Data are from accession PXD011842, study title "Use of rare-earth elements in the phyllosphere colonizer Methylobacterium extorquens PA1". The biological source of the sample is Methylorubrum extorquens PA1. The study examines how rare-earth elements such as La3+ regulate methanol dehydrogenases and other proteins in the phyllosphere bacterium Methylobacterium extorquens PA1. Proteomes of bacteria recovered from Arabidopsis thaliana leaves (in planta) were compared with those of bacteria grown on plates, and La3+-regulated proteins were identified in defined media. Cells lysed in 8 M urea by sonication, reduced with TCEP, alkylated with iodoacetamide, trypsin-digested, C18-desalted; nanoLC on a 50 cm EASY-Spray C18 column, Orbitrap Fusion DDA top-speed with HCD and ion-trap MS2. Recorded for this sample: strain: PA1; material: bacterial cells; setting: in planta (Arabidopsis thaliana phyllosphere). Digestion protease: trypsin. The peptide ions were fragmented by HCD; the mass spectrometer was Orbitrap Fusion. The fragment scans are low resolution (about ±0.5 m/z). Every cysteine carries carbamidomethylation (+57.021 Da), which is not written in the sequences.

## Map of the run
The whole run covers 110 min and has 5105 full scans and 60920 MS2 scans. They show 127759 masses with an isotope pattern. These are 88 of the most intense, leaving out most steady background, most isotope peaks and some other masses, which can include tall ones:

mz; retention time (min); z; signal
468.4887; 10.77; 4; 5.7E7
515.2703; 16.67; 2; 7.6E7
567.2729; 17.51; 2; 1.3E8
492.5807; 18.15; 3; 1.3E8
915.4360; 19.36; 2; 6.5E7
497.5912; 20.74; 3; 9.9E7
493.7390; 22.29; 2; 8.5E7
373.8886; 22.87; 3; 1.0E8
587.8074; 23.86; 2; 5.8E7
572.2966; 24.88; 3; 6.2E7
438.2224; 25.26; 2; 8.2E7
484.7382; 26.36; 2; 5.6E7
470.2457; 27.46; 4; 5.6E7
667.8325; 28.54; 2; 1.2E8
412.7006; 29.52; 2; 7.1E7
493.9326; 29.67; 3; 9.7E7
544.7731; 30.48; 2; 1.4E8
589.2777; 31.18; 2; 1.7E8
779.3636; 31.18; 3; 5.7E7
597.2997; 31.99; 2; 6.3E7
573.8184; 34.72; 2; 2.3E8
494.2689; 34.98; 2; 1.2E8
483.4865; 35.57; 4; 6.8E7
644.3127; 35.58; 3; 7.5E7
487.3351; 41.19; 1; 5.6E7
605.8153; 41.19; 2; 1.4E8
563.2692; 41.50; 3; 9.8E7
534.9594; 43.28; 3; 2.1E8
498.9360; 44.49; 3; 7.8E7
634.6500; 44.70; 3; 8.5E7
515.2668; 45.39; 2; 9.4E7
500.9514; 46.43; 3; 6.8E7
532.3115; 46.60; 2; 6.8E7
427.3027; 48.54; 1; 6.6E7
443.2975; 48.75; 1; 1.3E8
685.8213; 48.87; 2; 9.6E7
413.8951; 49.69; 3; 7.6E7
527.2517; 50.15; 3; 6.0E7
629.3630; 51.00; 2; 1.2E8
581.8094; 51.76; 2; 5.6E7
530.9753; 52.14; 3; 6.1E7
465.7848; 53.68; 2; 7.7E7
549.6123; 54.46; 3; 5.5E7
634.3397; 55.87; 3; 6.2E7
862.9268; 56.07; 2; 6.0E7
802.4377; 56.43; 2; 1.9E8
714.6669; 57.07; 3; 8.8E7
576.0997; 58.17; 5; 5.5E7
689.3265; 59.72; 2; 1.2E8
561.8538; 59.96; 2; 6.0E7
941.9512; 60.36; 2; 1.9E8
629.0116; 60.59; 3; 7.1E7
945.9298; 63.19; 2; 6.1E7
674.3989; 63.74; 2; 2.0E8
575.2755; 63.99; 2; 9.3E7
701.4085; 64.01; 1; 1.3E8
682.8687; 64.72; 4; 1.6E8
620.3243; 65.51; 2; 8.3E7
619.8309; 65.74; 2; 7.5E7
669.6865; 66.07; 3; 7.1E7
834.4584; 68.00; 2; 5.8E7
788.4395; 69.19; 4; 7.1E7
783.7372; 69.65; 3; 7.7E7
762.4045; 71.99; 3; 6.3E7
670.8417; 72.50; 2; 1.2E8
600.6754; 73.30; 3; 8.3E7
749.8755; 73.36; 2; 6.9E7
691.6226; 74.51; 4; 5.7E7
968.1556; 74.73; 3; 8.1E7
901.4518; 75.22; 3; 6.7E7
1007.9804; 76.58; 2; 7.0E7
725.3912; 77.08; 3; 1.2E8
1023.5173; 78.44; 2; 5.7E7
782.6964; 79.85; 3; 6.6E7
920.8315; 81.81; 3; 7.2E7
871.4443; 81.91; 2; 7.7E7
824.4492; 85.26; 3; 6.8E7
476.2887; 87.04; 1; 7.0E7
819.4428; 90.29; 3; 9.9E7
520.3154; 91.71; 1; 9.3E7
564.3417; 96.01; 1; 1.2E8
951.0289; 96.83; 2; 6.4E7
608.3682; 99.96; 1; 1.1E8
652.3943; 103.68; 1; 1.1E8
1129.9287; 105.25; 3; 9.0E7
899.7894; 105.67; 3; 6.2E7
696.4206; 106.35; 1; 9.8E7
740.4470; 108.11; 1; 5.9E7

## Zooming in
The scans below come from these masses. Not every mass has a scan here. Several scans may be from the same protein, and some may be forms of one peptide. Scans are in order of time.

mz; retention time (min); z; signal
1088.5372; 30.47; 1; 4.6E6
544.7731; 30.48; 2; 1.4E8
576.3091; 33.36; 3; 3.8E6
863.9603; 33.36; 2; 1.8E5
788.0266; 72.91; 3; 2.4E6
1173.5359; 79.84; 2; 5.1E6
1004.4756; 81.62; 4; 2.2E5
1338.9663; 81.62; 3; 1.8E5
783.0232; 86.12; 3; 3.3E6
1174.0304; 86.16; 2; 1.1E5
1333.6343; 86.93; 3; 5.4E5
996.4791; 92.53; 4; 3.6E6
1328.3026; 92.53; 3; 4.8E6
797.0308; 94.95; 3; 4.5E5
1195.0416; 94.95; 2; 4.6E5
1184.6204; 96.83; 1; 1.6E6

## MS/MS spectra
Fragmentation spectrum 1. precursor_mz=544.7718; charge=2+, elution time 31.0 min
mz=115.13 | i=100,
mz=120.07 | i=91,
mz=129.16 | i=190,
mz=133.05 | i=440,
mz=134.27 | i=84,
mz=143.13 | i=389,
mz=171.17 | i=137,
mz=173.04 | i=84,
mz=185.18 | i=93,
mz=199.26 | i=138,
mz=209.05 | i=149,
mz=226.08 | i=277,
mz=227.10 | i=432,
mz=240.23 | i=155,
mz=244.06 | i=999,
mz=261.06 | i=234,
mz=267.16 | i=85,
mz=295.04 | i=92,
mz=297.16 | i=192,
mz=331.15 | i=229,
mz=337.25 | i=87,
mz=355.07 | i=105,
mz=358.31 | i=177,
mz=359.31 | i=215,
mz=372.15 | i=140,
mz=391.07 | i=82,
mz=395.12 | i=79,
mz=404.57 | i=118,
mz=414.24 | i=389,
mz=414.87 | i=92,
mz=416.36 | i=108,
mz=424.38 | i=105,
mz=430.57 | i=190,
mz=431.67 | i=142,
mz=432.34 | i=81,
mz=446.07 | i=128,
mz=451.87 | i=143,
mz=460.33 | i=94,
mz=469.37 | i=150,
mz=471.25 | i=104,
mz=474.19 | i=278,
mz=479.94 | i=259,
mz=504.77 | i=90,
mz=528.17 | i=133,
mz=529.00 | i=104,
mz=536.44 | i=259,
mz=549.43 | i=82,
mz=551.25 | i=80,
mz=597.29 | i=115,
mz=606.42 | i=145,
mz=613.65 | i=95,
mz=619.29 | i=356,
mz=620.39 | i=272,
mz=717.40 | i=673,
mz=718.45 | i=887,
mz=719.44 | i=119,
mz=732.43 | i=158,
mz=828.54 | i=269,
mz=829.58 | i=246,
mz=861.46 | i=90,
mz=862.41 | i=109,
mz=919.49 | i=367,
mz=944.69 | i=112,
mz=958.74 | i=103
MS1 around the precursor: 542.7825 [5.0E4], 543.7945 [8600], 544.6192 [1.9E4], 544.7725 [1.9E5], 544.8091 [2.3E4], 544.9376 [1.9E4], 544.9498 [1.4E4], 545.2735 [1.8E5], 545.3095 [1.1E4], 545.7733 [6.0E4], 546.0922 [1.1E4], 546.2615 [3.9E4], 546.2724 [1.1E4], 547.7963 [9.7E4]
Peak annotations: 331.15: y3, 717.40: y7, 359.31: y7²⁺, 372.15: b3, 414.24: y8-H2O²⁺, 226.08: b2-H2O, 355.07: b3-NH3, 227.10: b2-NH3 or y2-NH3, 244.06: b2 or y2, 120.07: imm. F
Peptide call: DQQPAAFSPK, very strong
From: Putative PQQ-linked dehydrogenase (TK0001_4166, A0A2N9ATZ4, Methylorubrum extorquens)

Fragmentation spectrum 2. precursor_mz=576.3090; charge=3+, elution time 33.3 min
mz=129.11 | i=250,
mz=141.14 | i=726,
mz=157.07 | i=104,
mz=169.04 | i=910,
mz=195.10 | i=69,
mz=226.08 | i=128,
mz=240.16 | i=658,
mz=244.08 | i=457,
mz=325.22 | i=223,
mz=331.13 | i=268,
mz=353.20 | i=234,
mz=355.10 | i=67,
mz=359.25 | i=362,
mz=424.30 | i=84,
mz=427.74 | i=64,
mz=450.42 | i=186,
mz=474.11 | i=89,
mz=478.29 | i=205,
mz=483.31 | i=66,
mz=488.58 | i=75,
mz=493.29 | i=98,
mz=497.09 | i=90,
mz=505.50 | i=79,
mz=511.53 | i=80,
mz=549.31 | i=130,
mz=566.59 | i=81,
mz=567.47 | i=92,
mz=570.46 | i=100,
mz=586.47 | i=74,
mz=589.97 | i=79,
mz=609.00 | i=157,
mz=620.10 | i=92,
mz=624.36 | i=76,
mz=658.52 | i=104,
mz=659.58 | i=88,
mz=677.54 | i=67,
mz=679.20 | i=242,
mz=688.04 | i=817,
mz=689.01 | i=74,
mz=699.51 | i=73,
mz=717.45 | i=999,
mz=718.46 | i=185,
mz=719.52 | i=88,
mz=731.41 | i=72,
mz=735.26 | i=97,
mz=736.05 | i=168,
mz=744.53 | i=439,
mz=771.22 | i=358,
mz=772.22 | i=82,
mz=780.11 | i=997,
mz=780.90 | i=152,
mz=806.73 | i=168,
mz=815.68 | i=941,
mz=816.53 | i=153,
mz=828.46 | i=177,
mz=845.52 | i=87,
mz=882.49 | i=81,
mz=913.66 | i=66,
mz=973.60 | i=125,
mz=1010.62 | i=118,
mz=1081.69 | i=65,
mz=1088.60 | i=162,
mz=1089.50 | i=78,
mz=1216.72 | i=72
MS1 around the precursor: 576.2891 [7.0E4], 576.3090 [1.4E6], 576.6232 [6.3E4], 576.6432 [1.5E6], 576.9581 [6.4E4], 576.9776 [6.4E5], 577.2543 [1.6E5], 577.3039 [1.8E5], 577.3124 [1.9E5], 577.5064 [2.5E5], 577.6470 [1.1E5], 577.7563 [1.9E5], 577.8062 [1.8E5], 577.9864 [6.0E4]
Compared with scan 1, this peptide measures about 638.38 Da heavier. Shared peaks include scan 1's y3, y7 and y7²⁺. Shifted by that mass: that scan's b3 to 1010.62 (b10 here).
Peak annotations: 244.08: y2, 331.13: y3, 478.29: y4, 549.31: y5, 620.10: y6, 717.45: y7, 359.25: y7²⁺, 845.52: y8, 973.60: y9, 1088.60: y10, 1216.72: y11, 609.00: y11²⁺, 688.04: y13²⁺, 744.53: y14²⁺, 780.11: y15²⁺, 815.68: y16²⁺, 169.04: b2, 240.16: b3, 353.20: b4, 511.53: b6, 882.49: b9, 1010.62: b10, 589.97: b12²⁺, 129.11: y1-H2O, 226.08: y2-H2O, 828.46: y8-NH3, 493.29: b6-H2O, 141.14: a2, 325.22: a4, 483.31: a6, 570.46: p-H2O³⁺, 718.46: y7+i, 1089.50: y10+i
Peptide call: PAALGTKDQQPAAFSPK, very strong
From: Putative PQQ-linked dehydrogenase (TK0001_4166, A0A2N9ATZ4, Methylorubrum extorquens)

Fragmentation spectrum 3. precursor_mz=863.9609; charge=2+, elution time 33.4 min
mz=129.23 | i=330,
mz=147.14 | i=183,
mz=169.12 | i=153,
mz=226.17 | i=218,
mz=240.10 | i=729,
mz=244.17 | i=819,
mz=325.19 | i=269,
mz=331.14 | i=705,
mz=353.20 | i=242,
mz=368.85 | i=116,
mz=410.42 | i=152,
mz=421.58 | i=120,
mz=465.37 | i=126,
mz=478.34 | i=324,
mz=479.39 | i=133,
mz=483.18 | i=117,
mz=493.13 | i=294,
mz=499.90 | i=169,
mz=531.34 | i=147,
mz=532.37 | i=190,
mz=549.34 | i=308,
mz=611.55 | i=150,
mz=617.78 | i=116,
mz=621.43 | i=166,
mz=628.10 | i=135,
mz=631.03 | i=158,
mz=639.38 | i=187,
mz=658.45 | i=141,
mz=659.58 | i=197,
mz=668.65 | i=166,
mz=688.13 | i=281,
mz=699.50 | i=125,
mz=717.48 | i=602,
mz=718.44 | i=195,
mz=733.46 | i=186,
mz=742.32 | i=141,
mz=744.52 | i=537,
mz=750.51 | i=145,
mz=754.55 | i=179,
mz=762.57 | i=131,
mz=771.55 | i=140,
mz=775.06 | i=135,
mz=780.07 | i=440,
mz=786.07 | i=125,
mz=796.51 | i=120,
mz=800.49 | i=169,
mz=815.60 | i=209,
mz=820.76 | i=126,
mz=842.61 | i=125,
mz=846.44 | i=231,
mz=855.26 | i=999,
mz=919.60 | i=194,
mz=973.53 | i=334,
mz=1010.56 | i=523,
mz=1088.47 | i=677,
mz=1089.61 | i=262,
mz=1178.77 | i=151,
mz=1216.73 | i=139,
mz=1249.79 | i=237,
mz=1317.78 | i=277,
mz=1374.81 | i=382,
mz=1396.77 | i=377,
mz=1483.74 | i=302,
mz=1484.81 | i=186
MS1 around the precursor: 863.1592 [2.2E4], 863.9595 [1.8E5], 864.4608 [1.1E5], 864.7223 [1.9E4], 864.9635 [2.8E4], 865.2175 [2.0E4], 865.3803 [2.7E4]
Same neutral mass as scan 2, at another charge and at about the same time. The peaks in common include that scan's y7, y9, y10, y11, y13²⁺, y14²⁺, y15²⁺ and y16²⁺.
Peak annotations: 147.14: y1, 244.17: y2, 331.14: y3, 478.34: y4, 549.34: y5, 717.48: y7, 973.53: y9, 1088.47: y10, 1216.73: y11, 1317.78: y12, 659.58: y12²⁺, 1374.81: y13, 688.13: y13²⁺, 744.52: y14²⁺, 780.07: y15²⁺, 815.60: y16²⁺, 169.12: b2, 240.10: b3, 353.20: b4, 410.42: b5, 639.38: b7, 754.55: b8, 1010.56: b10, 1178.77: b12, 1249.79: b13, 1396.77: b14, 1483.74: b15, 129.23: y1-H2O, 226.17: y2-H2O, 531.34: y5-H2O, 532.37: y5-NH3, 493.13: b6-H2O, 621.43: b7-H2O, 325.19: a4, 483.18: a6, 611.55: a7, 855.26: p-H2O²⁺, 479.39: y4+i, 718.44: y7+i, 1484.81: b15+i
Peptide call: PAALGTKDQQPAAFSPK, very strong
From: Putative PQQ-linked dehydrogenase (TK0001_4166, A0A2N9ATZ4, Methylorubrum extorquens)

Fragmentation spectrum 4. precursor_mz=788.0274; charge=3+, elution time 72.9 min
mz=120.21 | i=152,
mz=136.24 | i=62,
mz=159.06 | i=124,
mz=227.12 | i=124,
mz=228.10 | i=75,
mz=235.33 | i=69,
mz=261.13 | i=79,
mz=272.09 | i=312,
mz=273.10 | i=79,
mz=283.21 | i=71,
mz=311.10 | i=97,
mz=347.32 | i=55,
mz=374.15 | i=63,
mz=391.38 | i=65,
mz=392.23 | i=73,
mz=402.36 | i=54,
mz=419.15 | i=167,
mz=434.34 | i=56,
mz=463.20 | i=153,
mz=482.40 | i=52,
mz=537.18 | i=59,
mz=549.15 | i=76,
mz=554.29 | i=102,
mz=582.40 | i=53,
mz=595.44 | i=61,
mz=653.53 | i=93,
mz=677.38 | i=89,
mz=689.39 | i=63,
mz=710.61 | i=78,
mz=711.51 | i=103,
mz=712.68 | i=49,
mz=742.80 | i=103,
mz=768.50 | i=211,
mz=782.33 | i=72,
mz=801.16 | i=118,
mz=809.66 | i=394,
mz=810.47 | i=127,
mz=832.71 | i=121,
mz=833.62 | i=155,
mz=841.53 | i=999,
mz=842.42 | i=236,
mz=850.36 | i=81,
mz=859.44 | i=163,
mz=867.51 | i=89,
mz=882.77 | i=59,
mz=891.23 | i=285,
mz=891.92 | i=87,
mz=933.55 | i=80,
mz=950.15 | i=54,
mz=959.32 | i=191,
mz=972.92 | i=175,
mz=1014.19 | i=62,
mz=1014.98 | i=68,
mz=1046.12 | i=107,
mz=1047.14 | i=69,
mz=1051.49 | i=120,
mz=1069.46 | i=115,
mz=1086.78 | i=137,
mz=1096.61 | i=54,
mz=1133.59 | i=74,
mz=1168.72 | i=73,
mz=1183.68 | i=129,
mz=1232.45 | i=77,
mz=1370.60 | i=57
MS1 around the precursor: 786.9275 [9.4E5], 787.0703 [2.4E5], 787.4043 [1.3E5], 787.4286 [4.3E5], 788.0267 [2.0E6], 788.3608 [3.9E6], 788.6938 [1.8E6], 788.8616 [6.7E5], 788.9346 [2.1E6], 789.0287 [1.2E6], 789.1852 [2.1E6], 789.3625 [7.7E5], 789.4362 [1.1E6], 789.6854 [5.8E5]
Peak annotations: 1232.45: y9, 742.80: y11²⁺, 841.53: y13²⁺, 891.23: y14²⁺, 1046.12: y16²⁺, 159.06: b2, 272.09: b3, 554.29: a5, 419.15: y3 or b4, 120.21: imm. F
Peptide call: TGLFYVPTNHVCM(ox)DYEPFR, very strong
From: Putative PQQ-linked dehydrogenase (TK0001_4166, A0A2N9ATZ4, Methylorubrum extorquens)

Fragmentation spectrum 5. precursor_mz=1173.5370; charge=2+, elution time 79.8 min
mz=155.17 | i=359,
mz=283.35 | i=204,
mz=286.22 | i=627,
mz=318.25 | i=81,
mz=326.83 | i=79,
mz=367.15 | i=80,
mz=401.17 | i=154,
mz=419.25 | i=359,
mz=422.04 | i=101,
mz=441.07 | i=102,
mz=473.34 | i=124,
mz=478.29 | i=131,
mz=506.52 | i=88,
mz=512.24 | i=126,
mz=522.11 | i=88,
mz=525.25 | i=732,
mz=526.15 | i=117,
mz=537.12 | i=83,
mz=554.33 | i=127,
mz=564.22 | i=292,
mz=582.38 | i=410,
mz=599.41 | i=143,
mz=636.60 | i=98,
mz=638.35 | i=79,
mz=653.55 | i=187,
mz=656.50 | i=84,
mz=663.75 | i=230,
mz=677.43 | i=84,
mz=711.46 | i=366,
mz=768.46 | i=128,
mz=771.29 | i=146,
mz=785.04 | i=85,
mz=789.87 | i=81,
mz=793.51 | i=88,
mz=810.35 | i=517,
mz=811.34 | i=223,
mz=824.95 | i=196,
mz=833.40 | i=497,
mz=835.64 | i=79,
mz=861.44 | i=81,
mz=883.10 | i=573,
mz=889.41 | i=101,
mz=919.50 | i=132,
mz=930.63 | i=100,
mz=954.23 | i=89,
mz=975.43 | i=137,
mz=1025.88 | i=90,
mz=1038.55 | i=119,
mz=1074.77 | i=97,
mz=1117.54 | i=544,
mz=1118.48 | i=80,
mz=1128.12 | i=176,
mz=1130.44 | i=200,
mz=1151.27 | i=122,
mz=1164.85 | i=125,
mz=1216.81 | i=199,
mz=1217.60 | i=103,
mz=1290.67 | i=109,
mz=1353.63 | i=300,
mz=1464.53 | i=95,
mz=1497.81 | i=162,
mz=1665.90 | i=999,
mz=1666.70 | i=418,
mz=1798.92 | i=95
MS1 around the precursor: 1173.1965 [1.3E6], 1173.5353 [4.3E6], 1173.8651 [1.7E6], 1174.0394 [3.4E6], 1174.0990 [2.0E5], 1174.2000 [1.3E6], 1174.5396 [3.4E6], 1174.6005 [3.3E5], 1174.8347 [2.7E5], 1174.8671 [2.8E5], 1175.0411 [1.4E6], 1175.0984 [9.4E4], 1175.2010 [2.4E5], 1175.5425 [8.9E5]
Against scan 4, this peptide measures about 16.00 Da lighter. Moved by the same mass, divided by the ion's charge: scan 4's y9 to 1216.81, y13²⁺ to 833.40, y14²⁺ to 883.10.
Peak annotations: 711.46: y5, 1117.54: y8, 1216.81: y9, 1353.63: y10, 677.43: y10²⁺, 785.04: y12²⁺, 1665.90: y13, 833.40: y13²⁺, 883.10: y14²⁺, 582.38: b5, 1130.44: b10, 1798.92: b15, 564.22: b5-H2O, 861.44: b8-H2O, 975.43: b9-H2O, 554.33: a5, 653.55: a6, 401.17: b4-H2O or y3-H2O, 419.25: y3 or b4, 1164.85: p-H2O²⁺, 1118.48: y8+i
Peptide call: TGLFYVPTNHVCMDYEPFR, very strong
From: Putative PQQ-linked dehydrogenase (TK0001_4166, A0A2N9ATZ4, Methylorubrum extorquens)

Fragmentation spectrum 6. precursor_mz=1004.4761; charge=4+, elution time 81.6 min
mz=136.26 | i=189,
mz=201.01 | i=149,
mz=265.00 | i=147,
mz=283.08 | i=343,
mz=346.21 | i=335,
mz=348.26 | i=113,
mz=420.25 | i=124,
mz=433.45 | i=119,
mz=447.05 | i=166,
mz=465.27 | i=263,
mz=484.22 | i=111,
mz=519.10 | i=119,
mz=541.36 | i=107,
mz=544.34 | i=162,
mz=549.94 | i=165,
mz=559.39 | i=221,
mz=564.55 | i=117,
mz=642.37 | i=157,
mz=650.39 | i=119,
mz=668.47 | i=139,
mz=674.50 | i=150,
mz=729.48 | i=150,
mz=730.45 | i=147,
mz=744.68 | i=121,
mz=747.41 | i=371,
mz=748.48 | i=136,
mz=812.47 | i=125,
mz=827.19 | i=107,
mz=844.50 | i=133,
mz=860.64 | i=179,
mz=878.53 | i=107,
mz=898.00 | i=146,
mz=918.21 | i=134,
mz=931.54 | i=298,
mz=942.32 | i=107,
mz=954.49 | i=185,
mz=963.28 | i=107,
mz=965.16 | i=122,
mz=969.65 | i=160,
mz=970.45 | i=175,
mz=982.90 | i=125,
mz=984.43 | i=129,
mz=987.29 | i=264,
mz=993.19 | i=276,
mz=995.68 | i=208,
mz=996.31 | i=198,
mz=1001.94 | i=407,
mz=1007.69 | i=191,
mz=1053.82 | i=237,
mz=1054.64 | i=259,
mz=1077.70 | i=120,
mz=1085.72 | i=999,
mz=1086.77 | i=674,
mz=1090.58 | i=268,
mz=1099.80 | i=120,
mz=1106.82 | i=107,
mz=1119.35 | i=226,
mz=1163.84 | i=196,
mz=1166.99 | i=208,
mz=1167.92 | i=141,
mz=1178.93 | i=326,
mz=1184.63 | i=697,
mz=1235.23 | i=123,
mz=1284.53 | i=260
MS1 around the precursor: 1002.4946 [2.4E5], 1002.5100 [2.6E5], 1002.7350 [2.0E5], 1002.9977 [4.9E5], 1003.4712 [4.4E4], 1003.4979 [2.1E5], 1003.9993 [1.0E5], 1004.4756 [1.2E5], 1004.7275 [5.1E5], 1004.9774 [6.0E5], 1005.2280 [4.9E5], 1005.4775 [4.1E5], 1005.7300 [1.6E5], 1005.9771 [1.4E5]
Peak annotations: 559.39: y5, 674.50: y6, 931.54: y8, 812.47: y15²⁺, 1001.94: y19²⁺, 1085.72: y21²⁺, 1166.99: y22²⁺, 1090.58: y31³⁺, 1184.63: y34³⁺, 465.27: b4, 747.41: b7, 844.50: b8, 541.36: y5-H2O, 346.21: b3-H2O, 544.34: b5-H2O, 729.48: b7-H2O, 1007.69: b19²⁺ or b9, 136.26: imm. Y, 748.48: b7+i
Peptide call: VTYTPGQPYVGATLSM(ox)YPAPGSHGGM(ox)GNFIAWDNLQGK, strong
From: Putative PQQ-linked dehydrogenase (TK0001_4166, A0A2N9ATZ4, Methylorubrum extorquens)

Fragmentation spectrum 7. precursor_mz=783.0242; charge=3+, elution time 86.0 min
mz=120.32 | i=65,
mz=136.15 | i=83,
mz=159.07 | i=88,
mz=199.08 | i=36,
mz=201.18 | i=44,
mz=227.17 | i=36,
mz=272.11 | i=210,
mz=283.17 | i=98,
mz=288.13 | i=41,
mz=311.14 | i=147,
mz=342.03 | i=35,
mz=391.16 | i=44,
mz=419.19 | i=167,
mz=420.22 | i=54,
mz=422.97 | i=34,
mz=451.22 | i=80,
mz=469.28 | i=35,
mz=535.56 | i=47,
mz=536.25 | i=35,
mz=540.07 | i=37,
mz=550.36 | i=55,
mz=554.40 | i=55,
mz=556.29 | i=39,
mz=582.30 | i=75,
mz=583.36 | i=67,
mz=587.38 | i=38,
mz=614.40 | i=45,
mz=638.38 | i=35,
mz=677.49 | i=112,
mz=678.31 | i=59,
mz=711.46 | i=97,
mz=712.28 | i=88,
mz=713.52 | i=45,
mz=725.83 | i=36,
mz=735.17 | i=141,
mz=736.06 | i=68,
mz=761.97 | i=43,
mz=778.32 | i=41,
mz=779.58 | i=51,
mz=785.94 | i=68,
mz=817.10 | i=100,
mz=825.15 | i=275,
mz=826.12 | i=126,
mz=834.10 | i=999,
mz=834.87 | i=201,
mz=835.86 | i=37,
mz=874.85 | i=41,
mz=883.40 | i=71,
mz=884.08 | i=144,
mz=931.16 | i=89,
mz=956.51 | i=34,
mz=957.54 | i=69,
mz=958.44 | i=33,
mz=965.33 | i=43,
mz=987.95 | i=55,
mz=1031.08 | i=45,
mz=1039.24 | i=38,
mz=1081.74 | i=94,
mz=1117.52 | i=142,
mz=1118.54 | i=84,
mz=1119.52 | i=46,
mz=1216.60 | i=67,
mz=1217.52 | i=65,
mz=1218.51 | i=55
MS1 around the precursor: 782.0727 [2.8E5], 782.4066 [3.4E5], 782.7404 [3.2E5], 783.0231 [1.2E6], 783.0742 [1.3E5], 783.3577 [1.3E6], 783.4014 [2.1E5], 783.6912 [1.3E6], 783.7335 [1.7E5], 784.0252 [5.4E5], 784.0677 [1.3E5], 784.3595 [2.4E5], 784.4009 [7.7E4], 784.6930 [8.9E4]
Compared with scan 5, the neutral mass is about 0.99 Da heavier. Shared peaks include that scan's b5, y5, y8, y9, y10²⁺ and y14²⁺.
Peak annotations: 711.46: y5, 957.54: y7, 1117.52: y8, 1216.60: y9, 677.49: y10²⁺, 735.17: y11²⁺, 834.10: y13²⁺, 883.40: y14²⁺, 159.07: b2, 272.11: b3, 582.30: b5, 778.32: b7, 725.83: y11-H2O²⁺, 419.19: y3 or b4, 136.15: imm. Y, 958.44: y7+i, 1118.54: y8+i
Peptide call: TGLFYVPTN(deam)HVCMDYEPFR, strong
From: Putative PQQ-linked dehydrogenase (TK0001_4166, A0A2N9ATZ4, Methylorubrum extorquens)

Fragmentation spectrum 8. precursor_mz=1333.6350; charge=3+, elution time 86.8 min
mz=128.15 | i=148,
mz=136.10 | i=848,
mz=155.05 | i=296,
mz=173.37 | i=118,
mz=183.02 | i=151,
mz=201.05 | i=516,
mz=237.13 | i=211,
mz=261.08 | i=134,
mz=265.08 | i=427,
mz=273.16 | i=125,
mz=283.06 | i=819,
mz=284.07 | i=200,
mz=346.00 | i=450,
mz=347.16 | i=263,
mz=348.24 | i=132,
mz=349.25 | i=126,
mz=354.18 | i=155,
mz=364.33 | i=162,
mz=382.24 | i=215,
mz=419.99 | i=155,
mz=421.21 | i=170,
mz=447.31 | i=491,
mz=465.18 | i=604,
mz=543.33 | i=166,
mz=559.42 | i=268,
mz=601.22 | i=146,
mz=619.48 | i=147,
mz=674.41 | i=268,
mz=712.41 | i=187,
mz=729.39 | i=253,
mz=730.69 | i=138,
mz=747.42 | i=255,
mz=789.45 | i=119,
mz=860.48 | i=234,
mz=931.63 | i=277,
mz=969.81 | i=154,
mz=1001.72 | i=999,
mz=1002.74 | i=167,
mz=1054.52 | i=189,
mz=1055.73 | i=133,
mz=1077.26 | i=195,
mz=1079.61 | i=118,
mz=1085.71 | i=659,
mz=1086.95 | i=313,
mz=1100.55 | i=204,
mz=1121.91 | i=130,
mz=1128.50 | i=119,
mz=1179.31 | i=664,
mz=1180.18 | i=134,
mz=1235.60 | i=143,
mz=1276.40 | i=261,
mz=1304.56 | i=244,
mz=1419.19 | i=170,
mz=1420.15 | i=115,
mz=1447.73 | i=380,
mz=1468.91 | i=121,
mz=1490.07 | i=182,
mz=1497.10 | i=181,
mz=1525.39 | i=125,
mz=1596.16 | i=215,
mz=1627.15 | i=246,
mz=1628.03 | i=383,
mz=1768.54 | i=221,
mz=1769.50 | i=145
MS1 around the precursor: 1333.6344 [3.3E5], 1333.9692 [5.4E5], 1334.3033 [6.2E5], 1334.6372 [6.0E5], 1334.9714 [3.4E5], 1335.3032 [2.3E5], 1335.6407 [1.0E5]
Against scan 6, the neutral mass is about 15.99 Da lighter. Recurring here: that scan's b4, b7, y5, y6, y8, y19²⁺ and y21²⁺. Shifted by that mass, divided by the ion's charge: scan 6's y34³⁺ to 1179.31.
Peak annotations: 559.42: y5, 674.41: y6, 860.48: y7, 931.63: y8, 1001.72: y19²⁺, 1085.71: y21²⁺, 1276.40: y24²⁺, 1497.10: y29²⁺, 1627.15: y31²⁺, 1179.31: y34³⁺, 201.05: b2, 364.33: b3, 465.18: b4, 619.48: b6, 747.42: b7, 447.31: b4-H2O, 729.39: b7-H2O, 136.10: imm. Y
Peptide call: VTYTPGQPYVGATLSMYPAPGSHGGM(ox)GNFIAWDNLQGK, strong
From: Putative PQQ-linked dehydrogenase (TK0001_4166, A0A2N9ATZ4, Methylorubrum extorquens)

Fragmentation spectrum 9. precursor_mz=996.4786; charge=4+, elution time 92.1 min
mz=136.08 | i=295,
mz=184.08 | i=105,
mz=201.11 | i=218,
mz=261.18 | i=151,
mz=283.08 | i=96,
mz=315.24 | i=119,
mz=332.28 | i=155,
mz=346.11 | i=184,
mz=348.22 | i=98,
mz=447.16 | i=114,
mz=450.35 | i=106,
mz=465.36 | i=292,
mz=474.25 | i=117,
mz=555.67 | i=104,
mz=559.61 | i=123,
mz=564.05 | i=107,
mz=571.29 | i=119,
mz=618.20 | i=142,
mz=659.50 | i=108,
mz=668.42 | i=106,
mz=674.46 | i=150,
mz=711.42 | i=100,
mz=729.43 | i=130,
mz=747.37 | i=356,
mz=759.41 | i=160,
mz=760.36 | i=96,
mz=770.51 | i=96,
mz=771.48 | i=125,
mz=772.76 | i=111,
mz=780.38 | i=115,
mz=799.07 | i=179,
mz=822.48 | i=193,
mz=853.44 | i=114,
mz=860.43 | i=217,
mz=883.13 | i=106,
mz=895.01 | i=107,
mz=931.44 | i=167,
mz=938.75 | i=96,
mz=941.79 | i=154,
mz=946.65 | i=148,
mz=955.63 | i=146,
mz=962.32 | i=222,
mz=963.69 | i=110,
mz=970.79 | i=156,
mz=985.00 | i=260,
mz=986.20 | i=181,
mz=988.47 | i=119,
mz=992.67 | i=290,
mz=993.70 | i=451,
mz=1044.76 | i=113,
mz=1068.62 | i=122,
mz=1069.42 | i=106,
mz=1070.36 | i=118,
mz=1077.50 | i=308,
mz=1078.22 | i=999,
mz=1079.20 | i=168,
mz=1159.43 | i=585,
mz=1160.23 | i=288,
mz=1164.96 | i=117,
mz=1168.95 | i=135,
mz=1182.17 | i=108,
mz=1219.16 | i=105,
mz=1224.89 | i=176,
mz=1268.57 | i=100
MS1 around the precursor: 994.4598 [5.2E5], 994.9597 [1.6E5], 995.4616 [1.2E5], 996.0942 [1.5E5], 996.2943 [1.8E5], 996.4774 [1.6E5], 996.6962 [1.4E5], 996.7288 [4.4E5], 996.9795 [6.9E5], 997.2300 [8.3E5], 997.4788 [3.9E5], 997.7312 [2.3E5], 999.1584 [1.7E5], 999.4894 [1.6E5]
Against scan 8, this peptide measures about 16.00 Da lighter. Recurring here: that scan's b2, b4, b7, y6, y7 and y8. Shifted by that mass, divided by the ion's charge: that scan's y19²⁺ to 993.70, y21²⁺ to 1077.50, y24²⁺ to 1268.57.
Peak annotations: 332.28: y3, 674.46: y6, 860.43: y7, 931.44: y8, 993.70: y19²⁺, 1077.50: y21²⁺, 1159.43: y22²⁺, 1224.89: y23²⁺, 1268.57: y24²⁺, 201.11: b2, 465.36: b4, 747.37: b7, 729.43: b7-H2O, 136.08: imm. Y
Peptide call: VTYTPGQPYVGATLSMYPAPGSHGGMGNFIAWDNLQGK, strong
From: Putative PQQ-linked dehydrogenase (TK0001_4166, A0A2N9ATZ4, Methylorubrum extorquens)

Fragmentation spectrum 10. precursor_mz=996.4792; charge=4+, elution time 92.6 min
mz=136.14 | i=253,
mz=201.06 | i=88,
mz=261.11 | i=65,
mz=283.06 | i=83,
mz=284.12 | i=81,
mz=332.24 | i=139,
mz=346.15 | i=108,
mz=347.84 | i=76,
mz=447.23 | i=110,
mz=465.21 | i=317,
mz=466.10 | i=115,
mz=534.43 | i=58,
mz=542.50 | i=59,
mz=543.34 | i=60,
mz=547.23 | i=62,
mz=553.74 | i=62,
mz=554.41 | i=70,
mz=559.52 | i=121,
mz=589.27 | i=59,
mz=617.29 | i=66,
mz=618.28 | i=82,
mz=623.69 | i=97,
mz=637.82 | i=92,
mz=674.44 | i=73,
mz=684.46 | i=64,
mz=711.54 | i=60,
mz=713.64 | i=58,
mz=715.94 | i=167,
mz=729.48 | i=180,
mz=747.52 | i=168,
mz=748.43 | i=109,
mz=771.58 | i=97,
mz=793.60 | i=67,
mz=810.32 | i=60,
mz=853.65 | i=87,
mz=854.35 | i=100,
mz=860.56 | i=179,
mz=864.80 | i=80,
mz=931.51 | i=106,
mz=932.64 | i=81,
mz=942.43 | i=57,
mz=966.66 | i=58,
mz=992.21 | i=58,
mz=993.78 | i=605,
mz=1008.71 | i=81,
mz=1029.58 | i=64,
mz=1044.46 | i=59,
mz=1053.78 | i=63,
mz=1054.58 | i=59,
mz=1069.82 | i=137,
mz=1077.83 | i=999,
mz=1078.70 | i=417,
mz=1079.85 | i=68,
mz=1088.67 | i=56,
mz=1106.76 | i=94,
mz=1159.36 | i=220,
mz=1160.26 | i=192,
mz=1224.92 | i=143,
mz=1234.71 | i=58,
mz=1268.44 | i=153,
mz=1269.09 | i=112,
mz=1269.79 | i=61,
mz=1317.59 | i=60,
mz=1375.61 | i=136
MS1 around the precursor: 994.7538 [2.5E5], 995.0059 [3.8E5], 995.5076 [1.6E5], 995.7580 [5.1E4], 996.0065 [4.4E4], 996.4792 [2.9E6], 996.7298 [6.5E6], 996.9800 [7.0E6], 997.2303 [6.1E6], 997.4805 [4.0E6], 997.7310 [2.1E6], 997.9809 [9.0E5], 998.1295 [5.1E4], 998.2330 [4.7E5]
Same precursor as scan 9 and at about the same time. Shared peaks include scan 9's y6, y7, y8, y19²⁺, y21²⁺, y22²⁺, y23²⁺ and y24²⁺.
Peak annotations: 332.24: y3, 559.52: y5, 674.44: y6, 860.56: y7, 931.51: y8, 1044.46: y9, 993.78: y19²⁺, 1077.83: y21²⁺, 1159.36: y22²⁺, 1224.92: y23²⁺, 1268.44: y24²⁺, 1375.61: y26²⁺, 201.06: b2, 465.21: b4, 747.52: b7, 1106.76: b10, 1234.71: b12, 542.50: y5-NH3, 346.15: b3-H2O, 447.23: b4-H2O, 729.48: b7-H2O, 1088.67: b10-H2O, 1317.59: b13-H2O, 534.43: a5, 992.21: p-H2O⁴⁺, 136.14: imm. Y, 466.10: b4+i
Peptide call: VTYTPGQPYVGATLSMYPAPGSHGGMGNFIAWDNLQGK, strong
From: Putative PQQ-linked dehydrogenase (TK0001_4166, A0A2N9ATZ4, Methylorubrum extorquens)

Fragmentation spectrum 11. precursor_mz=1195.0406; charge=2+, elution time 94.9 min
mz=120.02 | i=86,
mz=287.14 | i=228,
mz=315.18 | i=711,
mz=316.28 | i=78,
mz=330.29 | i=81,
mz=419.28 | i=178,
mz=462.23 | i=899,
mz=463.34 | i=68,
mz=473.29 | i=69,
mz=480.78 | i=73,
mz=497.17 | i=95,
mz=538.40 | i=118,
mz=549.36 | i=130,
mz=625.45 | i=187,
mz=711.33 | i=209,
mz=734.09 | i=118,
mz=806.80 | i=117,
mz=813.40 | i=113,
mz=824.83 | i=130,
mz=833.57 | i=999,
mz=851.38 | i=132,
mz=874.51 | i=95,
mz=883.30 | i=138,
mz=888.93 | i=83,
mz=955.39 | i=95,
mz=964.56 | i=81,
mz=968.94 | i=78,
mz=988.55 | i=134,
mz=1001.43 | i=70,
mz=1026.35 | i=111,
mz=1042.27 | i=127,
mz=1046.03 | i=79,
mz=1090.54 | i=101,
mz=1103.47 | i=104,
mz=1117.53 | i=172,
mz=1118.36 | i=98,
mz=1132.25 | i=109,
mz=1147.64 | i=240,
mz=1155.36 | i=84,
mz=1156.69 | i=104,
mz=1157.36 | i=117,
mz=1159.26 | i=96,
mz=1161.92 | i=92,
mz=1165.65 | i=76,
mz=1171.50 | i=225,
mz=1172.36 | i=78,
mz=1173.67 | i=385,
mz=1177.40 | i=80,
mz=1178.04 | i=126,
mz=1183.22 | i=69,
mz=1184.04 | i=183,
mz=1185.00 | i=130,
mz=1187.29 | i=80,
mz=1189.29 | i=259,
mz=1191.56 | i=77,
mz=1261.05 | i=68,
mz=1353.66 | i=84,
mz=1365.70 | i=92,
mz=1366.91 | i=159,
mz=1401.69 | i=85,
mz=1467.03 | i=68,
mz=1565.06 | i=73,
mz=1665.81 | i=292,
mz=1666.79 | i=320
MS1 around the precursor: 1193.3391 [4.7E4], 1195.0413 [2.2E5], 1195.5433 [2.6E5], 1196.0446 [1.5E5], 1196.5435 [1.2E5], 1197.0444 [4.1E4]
Relative to scan 5, this peptide measures about 43.01 Da heavier. Recurring here: scan 5's y5, y8, y10, y13 and y13²⁺. Moved by the same mass: scan 5's b5 to 625.45, b10 to 1173.67.
Peak annotations: 419.28: y3, 711.33: y5, 1117.53: y8, 1353.66: y10, 1665.81: y13, 833.57: y13²⁺, 964.56: y15²⁺, 315.18: b3, 462.23: b4, 625.45: b5, 1173.67: b10, 1156.69: b10-NH3, 287.14: a3, 120.02: imm. F, 463.34: b4+i, 1118.36: y8+i, 1666.79: y13+i
Peptide call: (carb)-TGLFYVPTNHVCMDYEPFR, strong
From: Putative PQQ-linked dehydrogenase (TK0001_4166, A0A2N9ATZ4, Methylorubrum extorquens)

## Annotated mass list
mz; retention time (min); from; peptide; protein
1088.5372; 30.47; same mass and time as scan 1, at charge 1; DQQPAAFSPK; Putative PQQ-linked dehydrogenase (A0A2N9ATZ4)
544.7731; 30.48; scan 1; DQQPAAFSPK; Putative PQQ-linked dehydrogenase (A0A2N9ATZ4)
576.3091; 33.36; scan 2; PAALGTKDQQPAAFSPK; Putative PQQ-linked dehydrogenase (A0A2N9ATZ4)
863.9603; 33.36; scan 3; PAALGTKDQQPAAFSPK; Putative PQQ-linked dehydrogenase (A0A2N9ATZ4)
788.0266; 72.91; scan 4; TGLFYVPTNHVCM(ox)DYEPFR; Putative PQQ-linked dehydrogenase (A0A2N9ATZ4)
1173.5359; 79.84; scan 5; TGLFYVPTNHVCMDYEPFR; Putative PQQ-linked dehydrogenase (A0A2N9ATZ4)
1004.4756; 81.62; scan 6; VTYTPGQPYVGATLSM(ox)YPAPGSHGGM(ox)GNFIAWDNLQGK; Putative PQQ-linked dehydrogenase (A0A2N9ATZ4)
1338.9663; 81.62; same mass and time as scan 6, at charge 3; VTYTPGQPYVGATLSM(ox)YPAPGSHGGM(ox)GNFIAWDNLQGK; Putative PQQ-linked dehydrogenase (A0A2N9ATZ4)
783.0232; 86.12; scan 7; TGLFYVPTN(deam)HVCMDYEPFR; Putative PQQ-linked dehydrogenase (A0A2N9ATZ4)
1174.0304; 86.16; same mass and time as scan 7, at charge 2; TGLFYVPTN(deam)HVCMDYEPFR; Putative PQQ-linked dehydrogenase (A0A2N9ATZ4)
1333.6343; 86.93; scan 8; VTYTPGQPYVGATLSMYPAPGSHGGM(ox)GNFIAWDNLQGK; Putative PQQ-linked dehydrogenase (A0A2N9ATZ4)
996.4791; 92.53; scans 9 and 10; VTYTPGQPYVGATLSMYPAPGSHGGMGNFIAWDNLQGK; Putative PQQ-linked dehydrogenase (A0A2N9ATZ4)
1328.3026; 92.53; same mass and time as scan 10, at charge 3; VTYTPGQPYVGATLSMYPAPGSHGGMGNFIAWDNLQGK; Putative PQQ-linked dehydrogenase (A0A2N9ATZ4)
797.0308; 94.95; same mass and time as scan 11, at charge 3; (carb)-TGLFYVPTNHVCMDYEPFR; Putative PQQ-linked dehydrogenase (A0A2N9ATZ4)
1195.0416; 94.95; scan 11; (carb)-TGLFYVPTNHVCMDYEPFR; Putative PQQ-linked dehydrogenase (A0A2N9ATZ4)
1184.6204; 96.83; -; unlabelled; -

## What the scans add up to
- Scans 1, 2, 3, 4, 5, 6, 7, 8, 9, 10 and 11: 4 peptides of Putative PQQ-linked dehydrogenase (TK0001_4166, A0A2N9ATZ4, Methylorubrum extorquens). These scans cover residues 414-487 of its 606 residues.